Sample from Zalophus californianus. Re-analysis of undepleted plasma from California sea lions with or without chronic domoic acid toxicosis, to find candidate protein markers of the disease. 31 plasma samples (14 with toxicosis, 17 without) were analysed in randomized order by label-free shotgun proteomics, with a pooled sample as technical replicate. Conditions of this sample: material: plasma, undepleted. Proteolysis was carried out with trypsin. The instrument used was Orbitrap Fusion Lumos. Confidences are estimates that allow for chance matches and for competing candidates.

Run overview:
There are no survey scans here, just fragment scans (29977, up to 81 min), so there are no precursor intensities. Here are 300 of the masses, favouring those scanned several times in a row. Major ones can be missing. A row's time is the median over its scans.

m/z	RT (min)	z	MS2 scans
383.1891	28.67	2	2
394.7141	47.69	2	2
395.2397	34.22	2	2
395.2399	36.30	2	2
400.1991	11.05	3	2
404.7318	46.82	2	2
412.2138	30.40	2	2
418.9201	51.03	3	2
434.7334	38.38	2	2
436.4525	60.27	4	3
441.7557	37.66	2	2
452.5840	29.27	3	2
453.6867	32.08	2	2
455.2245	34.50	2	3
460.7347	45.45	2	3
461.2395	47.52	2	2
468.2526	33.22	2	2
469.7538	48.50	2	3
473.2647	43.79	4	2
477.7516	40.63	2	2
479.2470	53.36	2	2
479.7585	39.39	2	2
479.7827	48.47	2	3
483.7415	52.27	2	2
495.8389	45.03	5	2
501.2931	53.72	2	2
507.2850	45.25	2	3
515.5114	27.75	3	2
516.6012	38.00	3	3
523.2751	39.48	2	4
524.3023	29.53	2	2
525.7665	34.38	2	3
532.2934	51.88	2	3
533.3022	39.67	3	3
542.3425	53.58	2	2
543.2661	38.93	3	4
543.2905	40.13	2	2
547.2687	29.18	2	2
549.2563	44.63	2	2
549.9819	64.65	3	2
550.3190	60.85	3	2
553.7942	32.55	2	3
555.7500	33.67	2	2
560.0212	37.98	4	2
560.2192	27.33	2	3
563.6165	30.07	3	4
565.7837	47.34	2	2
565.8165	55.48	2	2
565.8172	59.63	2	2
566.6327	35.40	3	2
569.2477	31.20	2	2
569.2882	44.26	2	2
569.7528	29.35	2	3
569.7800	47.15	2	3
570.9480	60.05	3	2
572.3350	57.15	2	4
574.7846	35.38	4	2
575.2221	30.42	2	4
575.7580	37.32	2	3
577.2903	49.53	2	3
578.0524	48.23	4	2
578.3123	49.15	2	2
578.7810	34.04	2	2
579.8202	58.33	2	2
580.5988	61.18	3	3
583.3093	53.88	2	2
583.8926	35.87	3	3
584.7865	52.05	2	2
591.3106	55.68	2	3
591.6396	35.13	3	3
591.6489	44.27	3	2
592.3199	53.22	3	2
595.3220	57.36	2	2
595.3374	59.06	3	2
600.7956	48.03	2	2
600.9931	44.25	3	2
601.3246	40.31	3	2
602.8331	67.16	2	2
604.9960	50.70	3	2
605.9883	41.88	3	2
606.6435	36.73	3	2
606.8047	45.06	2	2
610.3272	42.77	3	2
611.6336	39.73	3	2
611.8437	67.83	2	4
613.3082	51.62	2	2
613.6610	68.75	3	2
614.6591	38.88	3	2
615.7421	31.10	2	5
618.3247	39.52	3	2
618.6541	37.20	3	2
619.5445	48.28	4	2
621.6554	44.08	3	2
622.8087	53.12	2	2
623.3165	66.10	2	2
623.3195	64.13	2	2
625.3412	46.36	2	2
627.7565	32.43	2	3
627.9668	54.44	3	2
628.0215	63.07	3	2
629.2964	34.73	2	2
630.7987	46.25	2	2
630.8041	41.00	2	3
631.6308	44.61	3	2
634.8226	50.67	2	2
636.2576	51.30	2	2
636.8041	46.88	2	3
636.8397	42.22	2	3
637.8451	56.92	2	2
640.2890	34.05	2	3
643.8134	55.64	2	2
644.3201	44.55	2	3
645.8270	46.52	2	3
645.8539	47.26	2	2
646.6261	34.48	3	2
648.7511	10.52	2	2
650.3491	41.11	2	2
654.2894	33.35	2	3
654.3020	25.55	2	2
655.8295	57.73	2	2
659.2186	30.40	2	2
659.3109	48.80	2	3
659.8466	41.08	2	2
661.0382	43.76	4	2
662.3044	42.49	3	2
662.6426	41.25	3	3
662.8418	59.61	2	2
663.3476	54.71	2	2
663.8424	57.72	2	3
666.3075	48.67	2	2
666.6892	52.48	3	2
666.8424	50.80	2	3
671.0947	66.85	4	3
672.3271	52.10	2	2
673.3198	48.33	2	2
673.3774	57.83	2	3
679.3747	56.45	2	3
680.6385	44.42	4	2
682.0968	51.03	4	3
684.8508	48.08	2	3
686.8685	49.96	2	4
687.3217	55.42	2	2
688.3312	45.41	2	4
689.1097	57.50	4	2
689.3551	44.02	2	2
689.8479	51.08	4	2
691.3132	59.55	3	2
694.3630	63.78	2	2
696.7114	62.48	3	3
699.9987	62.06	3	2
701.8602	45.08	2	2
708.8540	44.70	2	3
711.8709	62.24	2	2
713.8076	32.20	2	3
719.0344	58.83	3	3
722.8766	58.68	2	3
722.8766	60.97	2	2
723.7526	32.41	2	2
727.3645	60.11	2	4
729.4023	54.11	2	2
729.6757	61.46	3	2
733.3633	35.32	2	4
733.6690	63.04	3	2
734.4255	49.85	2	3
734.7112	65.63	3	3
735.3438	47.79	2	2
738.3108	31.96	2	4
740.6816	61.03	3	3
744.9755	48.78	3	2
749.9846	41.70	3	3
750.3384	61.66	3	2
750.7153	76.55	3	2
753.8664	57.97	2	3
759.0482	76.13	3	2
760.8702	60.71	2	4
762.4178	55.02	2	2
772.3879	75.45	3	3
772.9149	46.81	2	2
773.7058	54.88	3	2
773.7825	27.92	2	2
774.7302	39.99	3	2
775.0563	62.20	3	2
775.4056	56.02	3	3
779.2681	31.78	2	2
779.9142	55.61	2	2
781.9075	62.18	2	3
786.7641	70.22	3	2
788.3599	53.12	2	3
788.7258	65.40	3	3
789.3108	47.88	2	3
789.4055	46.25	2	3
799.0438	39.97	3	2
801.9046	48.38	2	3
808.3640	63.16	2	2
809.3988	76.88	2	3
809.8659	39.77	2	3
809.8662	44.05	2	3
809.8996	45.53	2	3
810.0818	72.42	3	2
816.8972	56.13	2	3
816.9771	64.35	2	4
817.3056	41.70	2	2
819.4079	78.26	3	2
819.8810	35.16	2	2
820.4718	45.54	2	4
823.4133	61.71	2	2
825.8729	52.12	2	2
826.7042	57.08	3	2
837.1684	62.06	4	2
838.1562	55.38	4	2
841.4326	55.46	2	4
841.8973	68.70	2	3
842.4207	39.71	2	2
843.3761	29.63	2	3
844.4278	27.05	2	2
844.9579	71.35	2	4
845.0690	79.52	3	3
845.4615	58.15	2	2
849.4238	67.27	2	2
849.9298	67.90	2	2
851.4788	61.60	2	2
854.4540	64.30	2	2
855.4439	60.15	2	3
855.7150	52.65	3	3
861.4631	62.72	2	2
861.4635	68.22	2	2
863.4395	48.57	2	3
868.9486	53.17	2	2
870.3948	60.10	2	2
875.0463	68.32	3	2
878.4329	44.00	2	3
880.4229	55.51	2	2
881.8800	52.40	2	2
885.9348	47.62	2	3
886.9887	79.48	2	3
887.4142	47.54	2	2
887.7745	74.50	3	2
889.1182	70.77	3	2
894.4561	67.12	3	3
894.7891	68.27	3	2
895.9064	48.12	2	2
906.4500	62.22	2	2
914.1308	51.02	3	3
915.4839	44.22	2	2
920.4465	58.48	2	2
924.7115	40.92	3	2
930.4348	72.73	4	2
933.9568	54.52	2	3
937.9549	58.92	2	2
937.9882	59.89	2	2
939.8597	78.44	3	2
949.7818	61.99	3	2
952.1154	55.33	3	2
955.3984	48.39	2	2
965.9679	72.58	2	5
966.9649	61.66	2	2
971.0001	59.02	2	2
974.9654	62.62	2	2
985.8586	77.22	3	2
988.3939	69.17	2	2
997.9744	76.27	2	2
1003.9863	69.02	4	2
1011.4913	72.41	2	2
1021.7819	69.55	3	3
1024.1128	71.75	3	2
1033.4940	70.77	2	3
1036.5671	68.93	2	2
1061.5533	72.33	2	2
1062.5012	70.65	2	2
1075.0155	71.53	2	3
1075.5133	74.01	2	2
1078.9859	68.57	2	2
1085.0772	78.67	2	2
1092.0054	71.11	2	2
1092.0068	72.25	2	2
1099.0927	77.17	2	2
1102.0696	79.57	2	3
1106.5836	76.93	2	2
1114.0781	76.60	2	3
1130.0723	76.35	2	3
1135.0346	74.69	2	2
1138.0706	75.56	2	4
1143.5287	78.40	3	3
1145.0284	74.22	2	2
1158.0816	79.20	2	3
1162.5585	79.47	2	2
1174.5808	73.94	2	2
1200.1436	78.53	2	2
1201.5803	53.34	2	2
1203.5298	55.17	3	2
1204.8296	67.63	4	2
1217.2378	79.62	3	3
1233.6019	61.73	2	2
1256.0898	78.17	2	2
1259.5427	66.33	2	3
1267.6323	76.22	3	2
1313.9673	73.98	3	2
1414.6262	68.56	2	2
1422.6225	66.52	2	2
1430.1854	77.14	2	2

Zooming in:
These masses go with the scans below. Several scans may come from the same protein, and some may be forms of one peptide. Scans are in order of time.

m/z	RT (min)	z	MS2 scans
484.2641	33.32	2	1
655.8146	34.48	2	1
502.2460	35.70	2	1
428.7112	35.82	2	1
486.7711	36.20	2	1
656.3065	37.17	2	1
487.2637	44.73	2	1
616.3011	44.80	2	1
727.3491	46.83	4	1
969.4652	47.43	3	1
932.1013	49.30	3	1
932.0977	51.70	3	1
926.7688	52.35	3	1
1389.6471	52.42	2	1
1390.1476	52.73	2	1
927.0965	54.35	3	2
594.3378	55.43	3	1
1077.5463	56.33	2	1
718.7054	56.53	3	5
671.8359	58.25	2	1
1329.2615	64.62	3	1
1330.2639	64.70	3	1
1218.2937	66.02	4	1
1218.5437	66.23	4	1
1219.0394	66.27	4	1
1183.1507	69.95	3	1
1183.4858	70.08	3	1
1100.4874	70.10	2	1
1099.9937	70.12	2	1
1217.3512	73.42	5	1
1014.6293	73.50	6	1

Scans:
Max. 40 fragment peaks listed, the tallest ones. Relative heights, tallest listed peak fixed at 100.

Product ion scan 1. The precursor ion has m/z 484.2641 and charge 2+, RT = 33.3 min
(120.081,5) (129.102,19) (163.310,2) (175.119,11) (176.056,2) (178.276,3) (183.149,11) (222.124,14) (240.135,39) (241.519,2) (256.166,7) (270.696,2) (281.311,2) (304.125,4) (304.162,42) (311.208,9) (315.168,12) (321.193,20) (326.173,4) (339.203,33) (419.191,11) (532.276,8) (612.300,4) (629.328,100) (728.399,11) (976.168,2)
Peptide candidates:
  [-17.0265]-QKVPIDER, confident
From: Haptoglobin (LOC113935937, A0A6J2EZV6)
Peaks accounted for: 175.119 y1, 222.124 b2-H2O, 240.135 b2, 304.162 y2, 311.208 a3, 315.168 y5(2+), 321.193 b3-H2O, 326.173 internal PID, 339.203 b3, 419.191 y3, 532.276 y4, 612.300 y5-NH3, 629.328 y5, 728.399 y6

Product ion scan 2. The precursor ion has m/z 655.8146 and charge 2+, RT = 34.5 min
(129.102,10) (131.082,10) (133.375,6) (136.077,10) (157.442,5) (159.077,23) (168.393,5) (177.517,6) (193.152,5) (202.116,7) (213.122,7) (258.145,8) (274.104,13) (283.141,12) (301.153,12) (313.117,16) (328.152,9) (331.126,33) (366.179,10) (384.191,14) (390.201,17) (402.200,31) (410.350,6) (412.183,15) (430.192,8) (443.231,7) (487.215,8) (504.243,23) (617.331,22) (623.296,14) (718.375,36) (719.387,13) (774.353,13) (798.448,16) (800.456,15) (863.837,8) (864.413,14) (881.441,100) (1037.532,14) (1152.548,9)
Peptide candidates:
  TGDGVYTLNNEK, confident
From: Haptoglobin (LOC113935937, A0A6J2EZV6)
Peaks accounted for: 129.102 y1-H2O, 131.082 a2, 136.077 imm. Y, 159.077 b2, 258.145 y2-H2O, 274.104 b3, 313.117 b4-H2O, 331.126 b4, 390.201 y3, 402.200 a5, 412.183 b5-H2O, 430.192 b5, 487.215 y4-NH3, 504.243 y4, 617.331 y5, 718.375 y6, 864.413 y7-NH3, 881.441 y7, 1037.532 y9, 1152.548 y10

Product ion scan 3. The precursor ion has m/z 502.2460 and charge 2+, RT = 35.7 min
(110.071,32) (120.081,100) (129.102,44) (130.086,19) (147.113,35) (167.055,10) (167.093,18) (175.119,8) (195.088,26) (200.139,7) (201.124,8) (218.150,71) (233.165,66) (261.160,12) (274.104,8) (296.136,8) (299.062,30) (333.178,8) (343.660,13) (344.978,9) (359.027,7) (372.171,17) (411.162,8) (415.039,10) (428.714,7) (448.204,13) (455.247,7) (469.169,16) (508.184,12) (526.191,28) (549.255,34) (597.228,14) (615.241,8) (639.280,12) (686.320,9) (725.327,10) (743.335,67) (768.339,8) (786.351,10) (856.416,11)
Peptide candidates:
  FLGHTDDAK, confident
From: Haptoglobin (LOC113935937, A0A6J2EZV6)
Peaks accounted for: 110.071 imm. H, 120.081 imm. F, 129.102 y1-H2O, 130.086 y1-NH3, 147.113 y1, 167.093 internal GH-CO, 195.088 internal GH, 200.139 y2-H2O, 201.124 y2-NH3, 218.150 y2, 233.165 a2, 261.160 b2, 296.136 internal GHT, 333.178 y3, 343.660 y6(2+), 372.171 y7(2+), 411.162 internal GHTD, 428.714 y8(2+), 448.204 y4, 455.247 b4, 469.169 internal HTDD, 549.255 y5, 686.320 y6, 725.327 y7-H2O, 743.335 y7, 768.339 b7-H2O, 786.351 b7, 856.416 y8

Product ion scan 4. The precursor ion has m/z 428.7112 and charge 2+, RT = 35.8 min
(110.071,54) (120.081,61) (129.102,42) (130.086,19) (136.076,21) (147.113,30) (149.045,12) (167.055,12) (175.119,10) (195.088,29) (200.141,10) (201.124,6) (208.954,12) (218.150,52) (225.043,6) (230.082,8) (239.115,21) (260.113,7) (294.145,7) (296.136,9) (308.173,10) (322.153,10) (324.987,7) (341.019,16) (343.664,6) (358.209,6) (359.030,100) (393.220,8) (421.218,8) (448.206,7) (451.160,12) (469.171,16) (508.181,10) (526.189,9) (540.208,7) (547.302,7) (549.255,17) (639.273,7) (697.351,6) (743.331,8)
Compared with scan 3, this peptide measures about 147.07 Da lighter. Shared peaks include scan 3's y1, y2, y4, y5, y6(2+) and y7. Shifted by that mass: scan 3's b4 to 308.173 (b3 here), b7 to 639.273 (b6 here).
Peptide candidates:
  LGHTDDAK, confident
From: Haptoglobin (LOC113935937, A0A6J2EZV6)
Peaks accounted for: 110.071 imm. H, 129.102 y1-H2O, 130.086 y1-NH3, 147.113 y1, 200.141 y2-H2O, 201.124 y2-NH3, 218.150 y2, 296.136 internal GHT, 308.173 b3, 343.664 y6(2+), 448.206 y4, 469.171 internal HTDD, 549.255 y5, 639.273 b6, 743.331 y7

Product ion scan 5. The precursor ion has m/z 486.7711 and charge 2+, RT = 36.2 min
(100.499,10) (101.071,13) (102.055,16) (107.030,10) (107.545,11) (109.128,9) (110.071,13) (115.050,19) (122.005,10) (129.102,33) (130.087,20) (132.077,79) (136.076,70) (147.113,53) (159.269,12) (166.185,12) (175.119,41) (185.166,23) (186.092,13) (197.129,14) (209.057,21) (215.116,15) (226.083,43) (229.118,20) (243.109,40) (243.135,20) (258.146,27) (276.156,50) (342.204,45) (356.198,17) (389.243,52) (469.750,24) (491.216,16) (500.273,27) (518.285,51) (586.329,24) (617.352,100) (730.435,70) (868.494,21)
Peptide candidates:
  NQLVEIEK, confident
From: Haptoglobin (LOC113935937, A0A6J2EZV6)
Peaks accounted for: 101.071 imm. Q, 102.055 imm. E, 129.102 y1-H2O, 130.087 y1-NH3, 147.113 y1, 215.116 a2, 226.083 b2-NH3, 229.118 internal VE, 243.109 b2, 243.135 internal EI, 258.146 y2-H2O, 276.156 y2, 342.204 internal LVE, 356.198 b3, 389.243 y3, 500.273 y4-H2O, 518.285 y4, 617.352 y5, 730.435 y6

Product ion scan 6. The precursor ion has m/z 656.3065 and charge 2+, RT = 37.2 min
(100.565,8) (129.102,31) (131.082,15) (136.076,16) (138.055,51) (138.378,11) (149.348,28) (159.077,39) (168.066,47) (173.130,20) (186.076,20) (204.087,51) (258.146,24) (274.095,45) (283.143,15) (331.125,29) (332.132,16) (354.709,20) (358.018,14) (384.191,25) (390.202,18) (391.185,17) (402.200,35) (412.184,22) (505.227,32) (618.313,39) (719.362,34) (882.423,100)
Compared with scan 2, the neutral mass is about 0.98 Da heavier. Recurring here: scan 2's b2, b4 and y3. Shifted by that mass: scan 2's y4 to 505.227, y5 to 618.313, y6 to 719.362, y7 to 882.423.
Peptide candidates:
  TGDGVYTLN[+0.9840]NEK, tentative
  TGDGVYTLNN[+0.9840]EK, tentative
The peaks do not settle the modification site.
From: Haptoglobin (LOC113935937, A0A6J2EZV6)
Fragments explained for the leading candidate: 129.102 y1-H2O, 131.082 a2, 136.076 imm. Y, 159.077 b2, 258.146 y2-H2O, 331.125 b4, 390.202 y3, 412.184 b5-H2O, 505.227 y4, 618.313 y5, 719.362 y6, 882.423 y7

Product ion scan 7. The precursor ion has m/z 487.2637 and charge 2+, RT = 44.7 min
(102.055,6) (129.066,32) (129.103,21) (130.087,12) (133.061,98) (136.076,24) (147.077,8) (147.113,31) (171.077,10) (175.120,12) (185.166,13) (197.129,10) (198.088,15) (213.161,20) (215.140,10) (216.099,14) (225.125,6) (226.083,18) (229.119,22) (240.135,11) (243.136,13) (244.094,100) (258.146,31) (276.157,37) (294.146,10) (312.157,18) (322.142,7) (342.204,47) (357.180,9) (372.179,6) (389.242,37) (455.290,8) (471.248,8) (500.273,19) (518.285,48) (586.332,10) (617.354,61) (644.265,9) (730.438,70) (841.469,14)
Relative to scan 5, the neutral mass is about 0.99 Da heavier. Recurring here: that scan's y1, y2, y3, y4, y5 and y6. Shifted by that mass: that scan's b2 to 244.094, b3 to 357.180.
Peptide candidates:
  N[+0.9840]QLVEIEK, fairly confident
  NQ[+0.9840]LVEIEK, doubtful
The peaks do not settle the modification site.
From: Haptoglobin (LOC113935937, A0A6J2EZV6)
Fragments explained for the leading candidate: 102.055 imm. E, 129.103 y1-H2O, 130.087 y1-NH3, 147.113 y1, 185.166 internal LV-CO, 213.161 internal LV, 215.140 internal EI-CO, 216.099 a2, 225.125 internal EI-H2O, 226.083 b2-H2O, 229.119 internal VE, 243.136 internal EI, 244.094 b2, 258.146 y2-H2O, 276.157 y2, 342.204 internal LVE, 357.180 b3, 372.179 internal EIE, 389.242 y3, 455.290 internal LVEI, 471.248 internal VEIE, 500.273 y4-H2O, 518.285 y4, 617.354 y5, 730.438 y6, 841.469 y7-NH3

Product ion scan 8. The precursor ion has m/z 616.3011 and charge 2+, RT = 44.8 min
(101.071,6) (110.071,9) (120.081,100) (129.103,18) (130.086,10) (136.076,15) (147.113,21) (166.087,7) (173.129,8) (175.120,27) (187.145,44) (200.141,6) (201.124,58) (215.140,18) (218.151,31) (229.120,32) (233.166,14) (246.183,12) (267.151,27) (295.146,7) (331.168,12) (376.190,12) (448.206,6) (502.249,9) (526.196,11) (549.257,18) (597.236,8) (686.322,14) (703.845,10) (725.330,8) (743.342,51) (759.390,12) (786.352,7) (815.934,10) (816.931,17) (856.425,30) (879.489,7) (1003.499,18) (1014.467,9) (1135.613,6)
Compared with scan 3, the neutral mass is about 228.11 Da heavier. Recurring here: that scan's y1, y2, y4, y5, y6, y7 and y8. Moved by the same mass: scan 3's b7 to 1014.467 (b9 here).
Peptide candidates:
  N[+0.9840]LFLGHTDDAK, confident
From: Haptoglobin (LOC113935937, A0A6J2EZV6)
Peaks accounted for: 110.071 imm. H, 120.081 imm. F, 129.103 y1-H2O, 130.086 y1-NH3, 147.113 y1, 200.141 y2-H2O, 201.124 a2, 218.151 y2, 229.120 b2, 376.190 b3, 448.206 y4, 502.249 y9(2+), 549.257 y5, 686.322 y6, 725.330 y7-H2O, 743.342 y7, 856.425 y8, 1003.499 y9, 1014.467 b9

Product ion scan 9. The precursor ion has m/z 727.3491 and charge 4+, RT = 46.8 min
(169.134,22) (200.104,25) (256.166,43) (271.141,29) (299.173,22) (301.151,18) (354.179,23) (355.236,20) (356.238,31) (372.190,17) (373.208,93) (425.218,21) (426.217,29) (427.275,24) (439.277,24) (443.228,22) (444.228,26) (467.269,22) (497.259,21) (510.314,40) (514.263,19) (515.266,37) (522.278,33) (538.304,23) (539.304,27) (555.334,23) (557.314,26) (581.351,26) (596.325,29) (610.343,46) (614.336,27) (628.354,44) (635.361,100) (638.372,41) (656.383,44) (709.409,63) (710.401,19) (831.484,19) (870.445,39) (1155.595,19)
Peptide candidates:
  KYVMLPVADQNNC[+57.0215]VQHYEGSTVPEK, tentative
From: Haptoglobin (LOC113935937, A0A6J2EZV6), if the peptide is right
Peaks accounted for: 373.208 y3, 522.278 b4, 635.361 b5, 831.484 b7

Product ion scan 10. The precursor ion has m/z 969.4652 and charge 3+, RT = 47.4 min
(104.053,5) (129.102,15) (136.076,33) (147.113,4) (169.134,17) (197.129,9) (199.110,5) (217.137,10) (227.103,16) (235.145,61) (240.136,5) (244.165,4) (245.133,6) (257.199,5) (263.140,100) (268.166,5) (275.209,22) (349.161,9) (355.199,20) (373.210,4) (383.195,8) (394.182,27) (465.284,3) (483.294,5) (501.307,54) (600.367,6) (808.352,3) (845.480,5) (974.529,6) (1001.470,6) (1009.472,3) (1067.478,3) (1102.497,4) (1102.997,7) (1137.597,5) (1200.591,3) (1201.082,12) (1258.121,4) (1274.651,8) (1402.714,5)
Peptide candidates:
  YVMLPVADQNNC[+57.0215]VQHYEGSTVPEKK, confident
From: Haptoglobin (LOC113935937, A0A6J2EZV6)
Peaks accounted for: 104.053 imm. M, 129.102 y1-H2O, 136.076 imm. Y, 147.113 y1, 169.134 internal PV-CO, 197.129 internal PV, 199.110 internal PE-CO, 227.103 internal PE, 235.145 a2, 245.133 b2-H2O, 257.199 y2-H2O, 263.140 b2, 268.166 internal PVA, 275.209 y2, 355.199 internal PEK, 383.195 internal PVAD, 394.182 b3, 483.294 y4-H2O, 501.307 y4, 600.367 y5, 845.480 y8, 974.529 y9, 1009.472 y17(2+), 1102.497 y19(2+), 1102.997 y19(2+) 13C, 1137.597 y10, 1200.591 y21(2+), 1274.651 y11, 1402.714 y12

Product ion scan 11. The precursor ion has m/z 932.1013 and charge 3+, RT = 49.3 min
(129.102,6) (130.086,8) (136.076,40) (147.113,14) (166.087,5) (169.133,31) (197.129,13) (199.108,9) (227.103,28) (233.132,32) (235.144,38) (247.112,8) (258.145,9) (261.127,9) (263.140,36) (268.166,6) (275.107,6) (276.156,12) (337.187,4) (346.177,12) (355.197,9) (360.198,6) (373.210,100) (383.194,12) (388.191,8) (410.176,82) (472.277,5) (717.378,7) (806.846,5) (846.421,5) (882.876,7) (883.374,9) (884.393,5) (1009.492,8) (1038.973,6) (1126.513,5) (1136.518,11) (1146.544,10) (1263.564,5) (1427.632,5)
Peptide candidates:
  YVM[+15.9949]LPVADQNNC[+57.0215]VQHYEGSTVPEK, fairly confident
From: Haptoglobin (LOC113935937, A0A6J2EZV6)
Peaks accounted for: 129.102 y1-H2O, 130.086 y1-NH3, 136.076 imm. Y, 147.113 y1, 169.133 internal PV-CO, 197.129 internal PV, 199.108 internal PE-CO, 227.103 internal PE, 233.132 internal M[+15.9949]L-CO, 235.144 a2, 247.112 internal VM[+15.9949], 258.145 y2-H2O, 261.127 internal M[+15.9949]L, 263.140 b2, 268.166 internal PVA, 276.156 y2, 346.177 b3-CH4SO, 355.197 y3-H2O, 360.198 internal VM[+15.9949]L, 373.210 y3, 383.194 internal PVAD, 410.176 b3, 472.277 y4, 717.378 y7, 846.421 y8, 1009.492 y9, 1136.518 y20(2+), 1146.544 y10

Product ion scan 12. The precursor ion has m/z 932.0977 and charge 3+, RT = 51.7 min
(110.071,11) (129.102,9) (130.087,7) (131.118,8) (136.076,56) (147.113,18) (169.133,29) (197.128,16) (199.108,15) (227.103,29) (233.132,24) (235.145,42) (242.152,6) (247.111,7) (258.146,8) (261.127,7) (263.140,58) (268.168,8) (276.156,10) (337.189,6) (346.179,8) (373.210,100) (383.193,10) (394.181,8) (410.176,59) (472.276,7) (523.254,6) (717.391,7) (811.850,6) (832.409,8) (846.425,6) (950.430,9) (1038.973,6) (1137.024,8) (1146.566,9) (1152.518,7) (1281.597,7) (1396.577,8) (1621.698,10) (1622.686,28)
Same precursor as scan 11, but 2 min later. Shared peaks include that scan's b2, b3, y1, y2, y3, y4, y7 and y8.
Peptide candidates:
  YVM[+15.9949]LPVADQNNC[+57.0215]VQHYEGSTVPEK, fairly confident
From: Haptoglobin (LOC113935937, A0A6J2EZV6)
Peaks accounted for: 110.071 imm. H, 129.102 y1-H2O, 130.087 y1-NH3, 136.076 imm. Y, 147.113 y1, 169.133 internal PV-CO, 197.128 internal PV, 199.108 internal PE-CO, 227.103 internal PE, 233.132 internal M[+15.9949]L-CO, 235.145 a2, 247.111 internal VM[+15.9949], 258.146 y2-H2O, 261.127 internal M[+15.9949]L, 263.140 b2, 268.168 internal PVA, 276.156 y2, 346.179 b3-CH4SO, 373.210 y3, 383.193 internal PVAD, 410.176 b3, 472.276 y4, 523.254 b4, 717.391 y7, 846.425 y8

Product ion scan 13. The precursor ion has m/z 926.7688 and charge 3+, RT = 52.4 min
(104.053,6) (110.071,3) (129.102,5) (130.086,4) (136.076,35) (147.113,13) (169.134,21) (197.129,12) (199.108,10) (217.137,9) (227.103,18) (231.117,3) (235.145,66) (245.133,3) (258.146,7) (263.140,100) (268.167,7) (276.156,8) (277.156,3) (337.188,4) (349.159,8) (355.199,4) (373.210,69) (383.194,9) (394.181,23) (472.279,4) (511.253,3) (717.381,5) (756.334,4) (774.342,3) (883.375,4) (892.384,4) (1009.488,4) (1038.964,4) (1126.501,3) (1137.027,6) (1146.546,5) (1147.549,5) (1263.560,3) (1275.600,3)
Against scan 12, the neutral mass is about 15.99 Da lighter. The peaks in common include that scan's b2, y1, y2, y3, y4 and y7. Shifted by that mass: scan 12's b3 to 394.181.
Peptide candidates:
  YVMLPVADQNNC[+57.0215]VQHYEGSTVPEK, fairly confident
From: Haptoglobin (LOC113935937, A0A6J2EZV6)
Peaks accounted for: 104.053 imm. M, 110.071 imm. H, 129.102 y1-H2O, 130.086 y1-NH3, 136.076 imm. Y, 147.113 y1, 169.134 internal PV-CO, 197.129 internal PV, 199.108 internal PE-CO, 227.103 internal PE, 231.117 internal VM, 235.145 a2, 245.133 b2-H2O, 258.146 y2-H2O, 263.140 b2, 268.167 internal PVA, 276.156 y2, 355.199 y3-H2O, 373.210 y3, 383.194 internal PVAD, 394.181 b3, 472.279 y4, 511.253 internal PVADQ, 717.381 y7, 1009.488 y9, 1146.546 y10, 1147.549 y10 13C

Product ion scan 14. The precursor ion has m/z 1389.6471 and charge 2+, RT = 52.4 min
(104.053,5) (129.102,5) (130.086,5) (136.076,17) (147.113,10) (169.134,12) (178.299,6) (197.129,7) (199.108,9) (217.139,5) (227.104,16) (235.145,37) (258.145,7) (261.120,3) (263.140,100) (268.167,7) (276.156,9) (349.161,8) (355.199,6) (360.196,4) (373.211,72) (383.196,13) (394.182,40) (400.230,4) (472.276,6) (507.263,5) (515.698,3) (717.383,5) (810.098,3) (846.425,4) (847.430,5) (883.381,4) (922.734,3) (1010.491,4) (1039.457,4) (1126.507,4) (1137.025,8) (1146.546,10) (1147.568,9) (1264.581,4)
Same neutral mass as scan 13, at another charge and at about the same time. Recurring here: scan 13's b2, b3, y1, y2, y3, y4, y7 and y10.
Peptide candidates:
  YVMLPVADQNNC[+57.0215]VQHYEGSTVPEK, fairly confident
From: Haptoglobin (LOC113935937, A0A6J2EZV6)
Peaks accounted for: 104.053 imm. M, 129.102 y1-H2O, 130.086 y1-NH3, 136.076 imm. Y, 147.113 y1, 169.134 internal PV-CO, 197.129 internal PV, 199.108 internal PE-CO, 227.104 internal PE, 235.145 a2, 258.145 y2-H2O, 263.140 b2, 268.167 internal PVA, 276.156 y2, 355.199 y3-H2O, 373.211 y3, 383.196 internal PVAD, 394.182 b3, 472.276 y4, 507.263 b4, 717.383 y7, 846.425 y8, 1146.546 y10

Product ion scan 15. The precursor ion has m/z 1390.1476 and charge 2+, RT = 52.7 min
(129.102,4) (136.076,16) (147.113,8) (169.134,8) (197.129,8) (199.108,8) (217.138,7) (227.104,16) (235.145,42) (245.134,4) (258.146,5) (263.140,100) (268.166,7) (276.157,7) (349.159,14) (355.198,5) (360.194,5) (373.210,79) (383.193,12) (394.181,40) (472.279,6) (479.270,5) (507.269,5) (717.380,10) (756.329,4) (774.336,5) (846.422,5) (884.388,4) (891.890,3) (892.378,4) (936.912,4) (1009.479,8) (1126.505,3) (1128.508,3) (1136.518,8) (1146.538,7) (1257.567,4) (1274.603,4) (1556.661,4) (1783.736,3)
Peptide candidates:
  YVMLPVADQNNC[+57.0215]VQHYEGSTVPEK via the M+1 peak, confident
From: Haptoglobin (LOC113935937, A0A6J2EZV6)
Peaks accounted for: 129.102 y1-H2O, 136.076 imm. Y, 147.113 y1, 169.134 internal PV-CO, 197.129 internal PV, 199.108 internal PE-CO, 217.138 internal ML-CO, 227.104 internal PE, 235.145 a2, 245.134 internal ML, 258.146 y2-H2O, 263.140 b2, 268.166 internal PVA, 276.157 y2, 355.198 y3-H2O, 373.210 y3, 383.193 internal PVAD, 394.181 b3, 472.279 y4, 479.270 a4, 507.269 b4, 717.380 y7, 846.422 y8, 936.912 y16-NH3(2+), 1009.479 y9, 1136.518 y20(2+), 1146.538 y10, 1257.567 y11-NH3, 1274.603 y11

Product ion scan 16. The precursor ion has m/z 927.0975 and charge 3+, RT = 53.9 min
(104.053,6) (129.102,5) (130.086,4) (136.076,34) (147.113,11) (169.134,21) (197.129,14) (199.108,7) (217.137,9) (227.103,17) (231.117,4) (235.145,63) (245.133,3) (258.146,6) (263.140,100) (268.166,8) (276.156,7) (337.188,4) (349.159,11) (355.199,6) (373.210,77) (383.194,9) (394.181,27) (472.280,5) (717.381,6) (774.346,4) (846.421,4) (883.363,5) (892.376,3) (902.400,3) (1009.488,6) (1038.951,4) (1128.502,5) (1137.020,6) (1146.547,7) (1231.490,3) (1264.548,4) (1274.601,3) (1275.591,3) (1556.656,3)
Peptide candidates:
  YVMLPVADQNN[+0.9840]C[+57.0215]VQHYEGSTVPEK, doubtful
  YVMLPVADQN[+0.9840]NC[+57.0215]VQHYEGSTVPEK, doubtful
  YVMLPVADQNNC[+57.0215]VQ[+0.9840]HYEGSTVPEK, doubtful
  YVMLPVADQ[+0.9840]NNC[+57.0215]VQHYEGSTVPEK, doubtful
The peaks do not settle the modification site.
From: Haptoglobin (LOC113935937, A0A6J2EZV6)
Fragments explained for the leading candidate: 104.053 imm. M, 129.102 y1-H2O, 130.086 y1-NH3, 136.076 imm. Y, 147.113 y1, 169.134 internal PV-CO, 197.129 internal PV, 199.108 internal PE-CO, 217.137 internal ML-CO, 227.103 internal PE, 231.117 internal VM, 235.145 a2, 245.133 internal ML, 258.146 y2-H2O, 263.140 b2, 268.166 internal PVA, 276.156 y2, 355.199 y3-H2O, 373.210 y3, 383.194 internal PVAD, 394.181 b3, 472.280 y4, 717.381 y7, 846.421 y8, 1009.488 y9, 1038.951 y18(2+), 1128.502 y20-NH3(2+), 1137.020 y20(2+), 1146.547 y10, 1274.601 y11

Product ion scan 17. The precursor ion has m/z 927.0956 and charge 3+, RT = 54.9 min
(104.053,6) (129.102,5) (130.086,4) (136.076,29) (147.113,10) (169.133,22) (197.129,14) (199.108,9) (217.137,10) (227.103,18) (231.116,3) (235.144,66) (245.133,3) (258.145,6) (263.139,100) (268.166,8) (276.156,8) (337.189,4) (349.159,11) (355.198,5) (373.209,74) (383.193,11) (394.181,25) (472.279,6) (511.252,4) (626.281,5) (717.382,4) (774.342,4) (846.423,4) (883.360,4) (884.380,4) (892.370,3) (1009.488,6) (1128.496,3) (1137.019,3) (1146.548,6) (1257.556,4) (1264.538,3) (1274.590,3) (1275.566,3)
Peptide candidates:
  YVMLPVADQNN[+0.9840]C[+57.0215]VQHYEGSTVPEK, tentative
  YVMLPVADQN[+0.9840]NC[+57.0215]VQHYEGSTVPEK, tentative
  YVMLPVADQ[+0.9840]NNC[+57.0215]VQHYEGSTVPEK, doubtful
The peaks do not settle the modification site.
From: Haptoglobin (LOC113935937, A0A6J2EZV6)
Fragments explained for the leading candidate: 104.053 imm. M, 129.102 y1-H2O, 130.086 y1-NH3, 136.076 imm. Y, 147.113 y1, 169.133 internal PV-CO, 197.129 internal PV, 199.108 internal PE-CO, 217.137 internal ML-CO, 227.103 internal PE, 231.116 internal VM, 235.144 a2, 245.133 internal ML, 258.145 y2-H2O, 263.139 b2, 268.166 internal PVA, 276.156 y2, 355.198 y3-H2O, 373.209 y3, 383.193 internal PVAD, 394.181 b3, 472.279 y4, 511.252 internal PVADQ, 717.382 y7, 846.423 y8, 1009.488 y9, 1128.496 y20-NH3(2+), 1137.019 y20(2+), 1146.548 y10

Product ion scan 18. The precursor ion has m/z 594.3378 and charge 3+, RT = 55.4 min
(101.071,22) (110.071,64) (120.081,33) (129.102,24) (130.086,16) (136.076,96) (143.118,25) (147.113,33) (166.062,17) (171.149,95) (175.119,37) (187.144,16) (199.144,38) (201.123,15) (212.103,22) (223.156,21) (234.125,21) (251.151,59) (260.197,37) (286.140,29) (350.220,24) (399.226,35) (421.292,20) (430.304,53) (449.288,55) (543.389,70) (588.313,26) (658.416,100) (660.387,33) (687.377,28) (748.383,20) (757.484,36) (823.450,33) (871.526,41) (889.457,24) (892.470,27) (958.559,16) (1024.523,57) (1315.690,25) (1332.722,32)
Peptide candidates:
  VVLHPNYSNVDIGLIK, confident
From: Haptoglobin (LOC113935937, A0A6J2EZV6)
Peaks accounted for: 110.071 imm. H, 129.102 y1-H2O, 130.086 y1-NH3, 136.076 imm. Y, 147.113 y1, 171.149 a2, 187.144 y3(2+), 199.144 b2, 212.103 internal PN, 223.156 internal LH-CO, 251.151 internal LH, 260.197 y2, 286.140 internal DIG, 350.220 internal VLH, 399.226 internal DIGL, 421.292 a4, 430.304 y4, 449.288 b4, 543.389 y5, 658.416 y6, 660.387 b6, 757.484 y7, 823.450 b7, 871.526 y8, 892.470 b8-H2O, 958.559 y9, 1024.523 b9, 1315.690 y12-NH3, 1332.722 y12

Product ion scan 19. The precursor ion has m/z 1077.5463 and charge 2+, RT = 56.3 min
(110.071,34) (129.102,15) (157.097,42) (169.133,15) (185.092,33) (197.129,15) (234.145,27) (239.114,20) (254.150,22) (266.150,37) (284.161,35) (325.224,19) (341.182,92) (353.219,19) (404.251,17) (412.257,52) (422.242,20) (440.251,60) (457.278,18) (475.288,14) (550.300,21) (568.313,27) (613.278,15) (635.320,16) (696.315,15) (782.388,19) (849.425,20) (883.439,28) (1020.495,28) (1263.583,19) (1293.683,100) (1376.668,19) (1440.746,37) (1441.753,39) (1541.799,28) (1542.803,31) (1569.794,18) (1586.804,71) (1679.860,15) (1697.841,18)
Peptide candidates:
  SPVGVQPILNEHTFC[+57.0215]AGLSK, fairly confident
From: Haptoglobin (LOC113935937, A0A6J2EZV6)
Peaks accounted for: 110.071 imm. H, 129.102 y1-H2O, 157.097 a2, 169.133 internal PV-CO, 185.092 b2, 197.129 internal PV, 234.145 y2, 239.114 internal HT, 254.150 internal PVG, 266.150 b3-H2O, 284.161 b3, 341.182 b4, 353.219 internal PVGV, 404.251 y4, 412.257 a5, 422.242 b5-H2O, 440.251 b5, 457.278 y5-H2O, 475.288 y5, 550.300 b6-H2O, 568.313 b6, 635.320 y6, 782.388 y7, 849.425 y15-NH3(2+), 883.439 y8, 1020.495 y9, 1263.583 y11, 1376.668 y12, 1586.804 y14, 1697.841 y15-NH3

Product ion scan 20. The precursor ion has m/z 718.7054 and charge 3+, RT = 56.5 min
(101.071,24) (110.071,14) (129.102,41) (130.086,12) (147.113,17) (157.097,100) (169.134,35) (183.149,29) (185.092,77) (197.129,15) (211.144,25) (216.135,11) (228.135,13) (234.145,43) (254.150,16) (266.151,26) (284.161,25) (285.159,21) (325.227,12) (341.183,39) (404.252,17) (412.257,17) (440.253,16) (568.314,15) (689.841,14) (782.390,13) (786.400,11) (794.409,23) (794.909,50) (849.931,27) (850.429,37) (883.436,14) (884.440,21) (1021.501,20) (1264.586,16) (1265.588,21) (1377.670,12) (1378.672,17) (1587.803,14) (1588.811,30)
Same neutral mass as scan 19, at another charge and at about the same time. Shared peaks include scan 19's b3, b4, b5, b6, y2, y4, y7 and y8.
Peptide candidates:
  SPVGVQPILNEHTFC[+57.0215]AGLSK, confident
From: Haptoglobin (LOC113935937, A0A6J2EZV6)
Peaks accounted for: 101.071 imm. Q, 110.071 imm. H, 129.102 y1-H2O, 130.086 y1-NH3, 147.113 y1, 157.097 a2, 169.134 internal PV-CO, 183.149 internal PI-CO, 185.092 b2, 197.129 internal PV, 211.144 internal PI, 216.135 y2-H2O, 228.135 internal VQ, 234.145 y2, 254.150 internal PVG, 266.151 b3-H2O, 284.161 b3, 285.159 internal GVQ, 341.183 b4, 404.252 y4, 412.257 a5, 440.253 b5, 568.314 b6, 782.390 y7, 883.436 y8

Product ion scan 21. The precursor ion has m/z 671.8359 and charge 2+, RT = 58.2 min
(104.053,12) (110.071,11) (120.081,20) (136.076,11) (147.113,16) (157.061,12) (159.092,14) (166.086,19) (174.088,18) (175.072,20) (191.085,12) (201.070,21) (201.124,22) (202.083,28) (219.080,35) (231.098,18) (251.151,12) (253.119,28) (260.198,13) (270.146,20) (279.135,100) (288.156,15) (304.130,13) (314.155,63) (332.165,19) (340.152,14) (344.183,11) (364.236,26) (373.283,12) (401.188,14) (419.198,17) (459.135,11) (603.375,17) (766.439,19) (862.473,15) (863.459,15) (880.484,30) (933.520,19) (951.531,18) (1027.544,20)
Peptide candidates:
  NSNFNYTELLK, confident
From: Haptoglobin (LOC113935937, A0A6J2EZV6)
Peaks accounted for: 120.081 imm. F, 136.076 imm. Y, 147.113 y1, 174.088 a2, 202.083 b2, 260.198 y2, 344.183 internal TEL, 373.283 y3, 603.375 y5, 766.439 y6, 862.473 y7-H2O, 863.459 y7-NH3, 880.484 y7, 1027.544 y8

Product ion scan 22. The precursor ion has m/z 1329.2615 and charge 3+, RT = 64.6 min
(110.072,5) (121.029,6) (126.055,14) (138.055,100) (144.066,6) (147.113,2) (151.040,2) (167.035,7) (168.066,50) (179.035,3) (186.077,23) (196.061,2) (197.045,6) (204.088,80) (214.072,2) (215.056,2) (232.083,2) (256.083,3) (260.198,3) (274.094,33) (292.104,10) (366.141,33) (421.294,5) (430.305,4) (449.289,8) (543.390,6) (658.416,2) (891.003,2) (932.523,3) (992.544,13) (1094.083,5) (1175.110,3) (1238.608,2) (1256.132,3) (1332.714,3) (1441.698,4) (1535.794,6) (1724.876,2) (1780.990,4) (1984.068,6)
Peptide candidates:
  VVLHPN[+2204.7724]YSNVDIGLIK, fairly confident
From: Haptoglobin (LOC113935937, A0A6J2EZV6)
Peaks accounted for: 110.072 imm. H, 138.055 oxonium HexNAc fragment, 144.066 oxonium HexNAc fragment, 147.113 y1, 168.066 oxonium HexNAc-2H2O, 186.077 oxonium HexNAc-H2O, 204.088 oxonium HexNAc, 260.198 y2, 274.094 oxonium NeuAc-H2O, 292.104 oxonium NeuAc, 366.141 oxonium HexHexNAc, 421.294 a4, 430.305 y4, 449.289 b4, 543.390 y5, 658.416 y6, 891.003 Y0(2+), 992.544 Y1(2+), 1094.083 Y2(2+), 1175.110 Y3(2+), 1256.132 Y4(2+), 1332.714 y12, 1780.990 Y0, 1984.068 Y1

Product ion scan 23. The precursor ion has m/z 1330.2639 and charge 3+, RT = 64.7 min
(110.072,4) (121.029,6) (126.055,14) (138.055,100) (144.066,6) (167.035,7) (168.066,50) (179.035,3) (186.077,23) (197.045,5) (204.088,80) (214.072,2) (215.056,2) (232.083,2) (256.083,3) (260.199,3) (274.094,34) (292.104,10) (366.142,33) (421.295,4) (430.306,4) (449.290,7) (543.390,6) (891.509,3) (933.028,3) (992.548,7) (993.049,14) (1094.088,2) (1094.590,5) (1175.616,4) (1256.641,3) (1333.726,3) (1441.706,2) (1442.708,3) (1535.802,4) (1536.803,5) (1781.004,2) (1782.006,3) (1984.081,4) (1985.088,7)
Peptide candidates:
  VVLHPNYSNVDIGLIK, glycosylated (about 2206 Da of glycan, composition uncertain), taking the precursor as the M+2 isotope peak, fairly confident
From: Haptoglobin (LOC113935937, A0A6J2EZV6)
Peaks accounted for: 110.072 imm. H, 138.055 oxonium HexNAc fragment, 144.066 oxonium HexNAc fragment, 168.066 oxonium HexNAc-2H2O, 186.077 oxonium HexNAc-H2O, 204.088 oxonium HexNAc, 260.199 y2, 274.094 oxonium NeuAc-H2O, 292.104 oxonium NeuAc, 366.142 oxonium HexHexNAc, 421.295 a4, 430.306 y4, 449.290 b4, 543.390 y5, 992.548 Y1(2+), 993.049 Y1(2+) 13C, 1094.088 Y2(2+), 1781.004 Y0, 1782.006 Y0 13C, 1984.081 Y1, 1985.088 Y1 13C

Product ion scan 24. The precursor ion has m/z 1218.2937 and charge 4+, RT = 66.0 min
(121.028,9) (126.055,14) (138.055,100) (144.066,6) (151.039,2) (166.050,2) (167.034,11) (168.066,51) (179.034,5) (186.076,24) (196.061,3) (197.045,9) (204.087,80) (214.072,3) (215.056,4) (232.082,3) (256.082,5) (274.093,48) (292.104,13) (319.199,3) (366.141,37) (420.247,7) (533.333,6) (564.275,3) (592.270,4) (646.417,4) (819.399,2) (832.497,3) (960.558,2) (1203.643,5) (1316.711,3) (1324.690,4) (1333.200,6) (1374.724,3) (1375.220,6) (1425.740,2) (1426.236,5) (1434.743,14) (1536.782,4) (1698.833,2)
Peptide candidates:
  MVSHHN[+2204.7724]LTSGATLINEQWLLTTAK, fairly confident
From: Haptoglobin (LOC113935937, A0A6J2EZV6)
Peaks accounted for: 138.055 oxonium HexNAc fragment, 144.066 oxonium HexNAc fragment, 168.066 oxonium HexNAc-2H2O, 186.076 oxonium HexNAc-H2O, 204.087 oxonium HexNAc, 274.093 oxonium NeuAc-H2O, 292.104 oxonium NeuAc, 319.199 y3, 366.141 oxonium HexHexNAc, 420.247 y4, 533.333 y5, 564.275 a5, 592.270 b5, 646.417 y6, 819.399 b7, 832.497 y7, 960.558 y8, 1203.643 y10, 1333.200 Y0(2+), 1434.743 Y1(2+)

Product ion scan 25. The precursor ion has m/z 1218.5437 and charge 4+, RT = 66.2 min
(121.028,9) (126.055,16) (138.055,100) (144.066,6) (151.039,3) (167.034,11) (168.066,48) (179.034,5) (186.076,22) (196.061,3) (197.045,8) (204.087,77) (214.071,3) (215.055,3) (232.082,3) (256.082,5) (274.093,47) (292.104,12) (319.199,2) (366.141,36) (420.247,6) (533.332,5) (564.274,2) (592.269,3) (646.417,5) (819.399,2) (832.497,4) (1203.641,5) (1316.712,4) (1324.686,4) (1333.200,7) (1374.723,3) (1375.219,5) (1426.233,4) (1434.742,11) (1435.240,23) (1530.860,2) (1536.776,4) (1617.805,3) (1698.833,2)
Peptide candidates:
  MVSHHN[+2204.7724]LTSGATLINEQWLLTTAK via the M+1 peak, fairly confident
From: Haptoglobin (LOC113935937, A0A6J2EZV6)
Peaks accounted for: 138.055 oxonium HexNAc fragment, 144.066 oxonium HexNAc fragment, 168.066 oxonium HexNAc-2H2O, 186.076 oxonium HexNAc-H2O, 204.087 oxonium HexNAc, 274.093 oxonium NeuAc-H2O, 292.104 oxonium NeuAc, 319.199 y3, 366.141 oxonium HexHexNAc, 420.247 y4, 533.332 y5, 564.274 a5, 592.269 b5, 646.417 y6, 819.399 b7, 832.497 y7, 1203.641 y10, 1333.200 Y0(2+), 1434.742 Y1(2+), 1435.240 Y1(2+) 13C, 1530.860 y13

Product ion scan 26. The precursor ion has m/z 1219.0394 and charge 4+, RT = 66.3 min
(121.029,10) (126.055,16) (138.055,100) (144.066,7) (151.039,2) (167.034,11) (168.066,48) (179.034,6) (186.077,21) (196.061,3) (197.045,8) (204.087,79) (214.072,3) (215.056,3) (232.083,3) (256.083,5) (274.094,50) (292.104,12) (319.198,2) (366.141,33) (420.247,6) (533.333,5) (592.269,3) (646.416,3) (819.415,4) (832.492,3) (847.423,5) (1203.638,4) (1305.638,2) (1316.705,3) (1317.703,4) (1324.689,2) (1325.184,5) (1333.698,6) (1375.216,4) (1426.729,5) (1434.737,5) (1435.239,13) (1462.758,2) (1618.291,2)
Peptide candidates: no reliable match

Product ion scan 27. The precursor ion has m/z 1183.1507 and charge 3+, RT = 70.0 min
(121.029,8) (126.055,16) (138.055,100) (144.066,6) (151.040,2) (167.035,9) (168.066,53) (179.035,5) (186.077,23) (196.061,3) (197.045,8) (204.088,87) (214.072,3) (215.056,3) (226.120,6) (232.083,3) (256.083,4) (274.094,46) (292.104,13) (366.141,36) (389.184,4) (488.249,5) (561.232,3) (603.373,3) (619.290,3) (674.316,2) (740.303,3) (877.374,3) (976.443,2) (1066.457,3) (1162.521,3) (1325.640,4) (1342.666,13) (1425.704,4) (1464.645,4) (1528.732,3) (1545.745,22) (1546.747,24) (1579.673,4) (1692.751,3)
Peptide candidates: no reliable match

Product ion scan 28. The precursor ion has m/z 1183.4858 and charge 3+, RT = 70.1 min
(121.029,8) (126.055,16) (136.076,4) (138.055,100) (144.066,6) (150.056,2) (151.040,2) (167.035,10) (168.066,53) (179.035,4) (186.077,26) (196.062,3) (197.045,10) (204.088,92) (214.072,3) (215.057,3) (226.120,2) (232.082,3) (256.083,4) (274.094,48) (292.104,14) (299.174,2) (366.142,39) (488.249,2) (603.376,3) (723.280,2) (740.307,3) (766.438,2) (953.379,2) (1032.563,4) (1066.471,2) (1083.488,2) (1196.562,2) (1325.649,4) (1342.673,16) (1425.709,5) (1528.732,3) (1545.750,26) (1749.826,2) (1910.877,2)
Peptide candidates:
  NSNFN[+2204.7724]YTELLK via the M+1 peak, fairly confident
From: Haptoglobin (LOC113935937, A0A6J2EZV6)
Peaks accounted for: 136.076 imm. Y, 138.055 oxonium HexNAc fragment, 144.066 oxonium HexNAc fragment, 168.066 oxonium HexNAc-2H2O, 186.077 oxonium HexNAc-H2O, 204.088 oxonium HexNAc, 274.094 oxonium NeuAc-H2O, 292.104 oxonium NeuAc, 366.142 oxonium HexHexNAc, 603.376 y5, 723.280 b6-NH3, 740.307 b6, 766.438 y6, 953.379 b8-NH3, 1083.488 b9, 1196.562 b10, 1342.673 Y0, 1545.750 Y1, 1910.877 Y3

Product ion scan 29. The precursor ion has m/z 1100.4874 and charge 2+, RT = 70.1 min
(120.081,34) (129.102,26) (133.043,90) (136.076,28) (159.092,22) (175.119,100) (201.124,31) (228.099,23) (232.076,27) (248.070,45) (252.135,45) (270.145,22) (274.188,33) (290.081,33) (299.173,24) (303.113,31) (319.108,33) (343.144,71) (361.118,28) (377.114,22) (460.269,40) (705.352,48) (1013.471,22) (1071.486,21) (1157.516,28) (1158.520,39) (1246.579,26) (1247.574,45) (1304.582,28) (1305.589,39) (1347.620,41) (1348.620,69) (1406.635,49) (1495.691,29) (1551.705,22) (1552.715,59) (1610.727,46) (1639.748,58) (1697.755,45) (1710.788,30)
Peptide candidates:
  LSC[+57.0215]EASGFTFSNYGMSWVR via the M+1 peak, leaning
  LSC[+57.0215]EASGFTFSN[+0.9840]YGMSWVR, doubtful
Deamidation and a 13C precursor both add about 1 Da.
Fragments explained for the leading candidate: 120.081 imm. F, 133.043 imm. C(cam), 136.076 imm. Y, 159.092 imm. W, 175.119 y1, 201.124 b2, 274.188 y2, 343.144 b3-H2O, 361.118 internal C[+57.0215]EA, 377.114 internal SC[+57.0215]E, 460.269 y3, 1246.579 y10, 1247.574 y10 13C, 1347.620 y11, 1348.620 y11 13C, 1551.705 y13, 1552.715 y13 13C

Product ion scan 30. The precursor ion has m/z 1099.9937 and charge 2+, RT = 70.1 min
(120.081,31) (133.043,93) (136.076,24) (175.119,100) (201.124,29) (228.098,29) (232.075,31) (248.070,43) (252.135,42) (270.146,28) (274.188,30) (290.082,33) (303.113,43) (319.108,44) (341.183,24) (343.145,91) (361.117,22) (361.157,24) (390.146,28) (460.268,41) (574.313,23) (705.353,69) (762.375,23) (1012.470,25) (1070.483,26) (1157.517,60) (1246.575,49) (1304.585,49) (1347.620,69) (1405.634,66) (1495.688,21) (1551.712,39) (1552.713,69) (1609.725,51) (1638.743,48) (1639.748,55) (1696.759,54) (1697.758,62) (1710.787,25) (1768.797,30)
Peptide candidates:
  LSC[+57.0215]EASGFTFSNYGMSWVR, fairly confident
Peaks accounted for: 120.081 imm. F, 133.043 imm. C(cam), 136.076 imm. Y, 175.119 y1, 201.124 b2, 274.188 y2, 343.145 b3-H2O, 361.117 internal C[+57.0215]EA, 361.157 b3, 460.268 y3, 1012.470 y8, 1246.575 y10, 1347.620 y11, 1551.712 y13, 1552.713 y13 13C, 1638.743 y14, 1639.748 y14 13C

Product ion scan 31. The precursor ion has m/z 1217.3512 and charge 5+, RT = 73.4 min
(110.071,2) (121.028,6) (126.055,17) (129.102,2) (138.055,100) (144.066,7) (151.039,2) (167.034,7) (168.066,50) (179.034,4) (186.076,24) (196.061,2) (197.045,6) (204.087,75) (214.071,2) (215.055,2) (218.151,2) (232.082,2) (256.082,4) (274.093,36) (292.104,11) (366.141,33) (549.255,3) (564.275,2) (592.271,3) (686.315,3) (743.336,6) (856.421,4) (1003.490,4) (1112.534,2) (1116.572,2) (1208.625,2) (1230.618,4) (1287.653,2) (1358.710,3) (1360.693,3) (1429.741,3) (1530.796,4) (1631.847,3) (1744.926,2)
Peptide candidates: unassigned

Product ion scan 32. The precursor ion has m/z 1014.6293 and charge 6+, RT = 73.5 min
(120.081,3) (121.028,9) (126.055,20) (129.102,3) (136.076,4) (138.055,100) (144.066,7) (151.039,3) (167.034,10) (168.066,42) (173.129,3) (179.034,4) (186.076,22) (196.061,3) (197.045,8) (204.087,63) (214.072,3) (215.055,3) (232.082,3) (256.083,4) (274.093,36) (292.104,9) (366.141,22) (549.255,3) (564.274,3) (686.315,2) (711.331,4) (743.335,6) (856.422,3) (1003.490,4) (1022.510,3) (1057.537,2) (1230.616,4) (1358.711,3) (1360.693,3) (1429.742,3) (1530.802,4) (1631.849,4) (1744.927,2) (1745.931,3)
Peptide candidates: unknown

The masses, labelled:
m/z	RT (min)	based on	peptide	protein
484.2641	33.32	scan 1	[-17.0265]-QKVPIDER	Haptoglobin (A0A6J2EZV6)
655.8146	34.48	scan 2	TGDGVYTLNNEK	Haptoglobin (A0A6J2EZV6)
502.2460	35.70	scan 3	FLGHTDDAK	Haptoglobin (A0A6J2EZV6)
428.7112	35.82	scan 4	LGHTDDAK	Haptoglobin (A0A6J2EZV6)
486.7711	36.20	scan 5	NQLVEIEK	Haptoglobin (A0A6J2EZV6)
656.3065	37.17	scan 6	TGDGVYTLN[+0.9840]NEK (site uncertain)	Haptoglobin (A0A6J2EZV6)
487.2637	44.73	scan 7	N[+0.9840]QLVEIEK (site uncertain)	Haptoglobin (A0A6J2EZV6)
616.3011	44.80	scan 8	N[+0.9840]LFLGHTDDAK	Haptoglobin (A0A6J2EZV6)
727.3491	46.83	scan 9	KYVMLPVADQNNC[+57.0215]VQHYEGSTVPEK (uncertain)	Haptoglobin (A0A6J2EZV6), if the peptide is right
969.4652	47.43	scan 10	YVMLPVADQNNC[+57.0215]VQHYEGSTVPEKK	Haptoglobin (A0A6J2EZV6)
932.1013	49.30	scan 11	YVM[+15.9949]LPVADQNNC[+57.0215]VQHYEGSTVPEK	Haptoglobin (A0A6J2EZV6)
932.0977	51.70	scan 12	YVM[+15.9949]LPVADQNNC[+57.0215]VQHYEGSTVPEK	Haptoglobin (A0A6J2EZV6)
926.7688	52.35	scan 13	YVMLPVADQNNC[+57.0215]VQHYEGSTVPEK	Haptoglobin (A0A6J2EZV6)
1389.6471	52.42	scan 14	YVMLPVADQNNC[+57.0215]VQHYEGSTVPEK	Haptoglobin (A0A6J2EZV6)
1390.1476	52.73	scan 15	YVMLPVADQNNC[+57.0215]VQHYEGSTVPEK via the M+1 peak	Haptoglobin (A0A6J2EZV6)
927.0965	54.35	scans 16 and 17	YVMLPVADQNN[+0.9840]C[+57.0215]VQHYEGSTVPEK (site uncertain)	Haptoglobin (A0A6J2EZV6)
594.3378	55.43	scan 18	VVLHPNYSNVDIGLIK	Haptoglobin (A0A6J2EZV6)
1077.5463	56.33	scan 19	SPVGVQPILNEHTFC[+57.0215]AGLSK	Haptoglobin (A0A6J2EZV6)
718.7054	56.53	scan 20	SPVGVQPILNEHTFC[+57.0215]AGLSK	Haptoglobin (A0A6J2EZV6)
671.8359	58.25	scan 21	NSNFNYTELLK	Haptoglobin (A0A6J2EZV6)
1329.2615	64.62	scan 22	VVLHPN[+2204.7724]YSNVDIGLIK	Haptoglobin (A0A6J2EZV6)
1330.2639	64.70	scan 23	VVLHPNYSNVDIGLIK carrying about 2206 Da of N-glycan of unsettled composition, taking the precursor as the M+2 isotope peak	Haptoglobin (A0A6J2EZV6)
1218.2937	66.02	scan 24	MVSHHN[+2204.7724]LTSGATLINEQWLLTTAK	Haptoglobin (A0A6J2EZV6)
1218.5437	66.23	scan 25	MVSHHN[+2204.7724]LTSGATLINEQWLLTTAK via the M+1 peak	Haptoglobin (A0A6J2EZV6)
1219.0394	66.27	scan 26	unassigned	-
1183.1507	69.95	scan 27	unassigned	-
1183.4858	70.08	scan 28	NSNFN[+2204.7724]YTELLK via the M+1 peak	Haptoglobin (A0A6J2EZV6)
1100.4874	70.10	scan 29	LSC[+57.0215]EASGFTFSNYGMSWVR via the M+1 peak (uncertain)	-
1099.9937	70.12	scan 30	LSC[+57.0215]EASGFTFSNYGMSWVR	-
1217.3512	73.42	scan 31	unassigned	-
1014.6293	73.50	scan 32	unassigned	-

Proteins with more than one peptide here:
- Scans 1, 2, 3, 4, 5, 6, 7, 8, 10, 11, 12, 13, 14, 15, 16, 17, 18, 19, 20, 21, 22, 23, 24, 25 and 28: 12 peptides of Haptoglobin (LOC113935937, A0A6J2EZV6). These scans cover residues 108-119, 167-201, 216-239, 242-249, 275-310 and 314-333 of its 394 residues. Scan 9 may belong here too.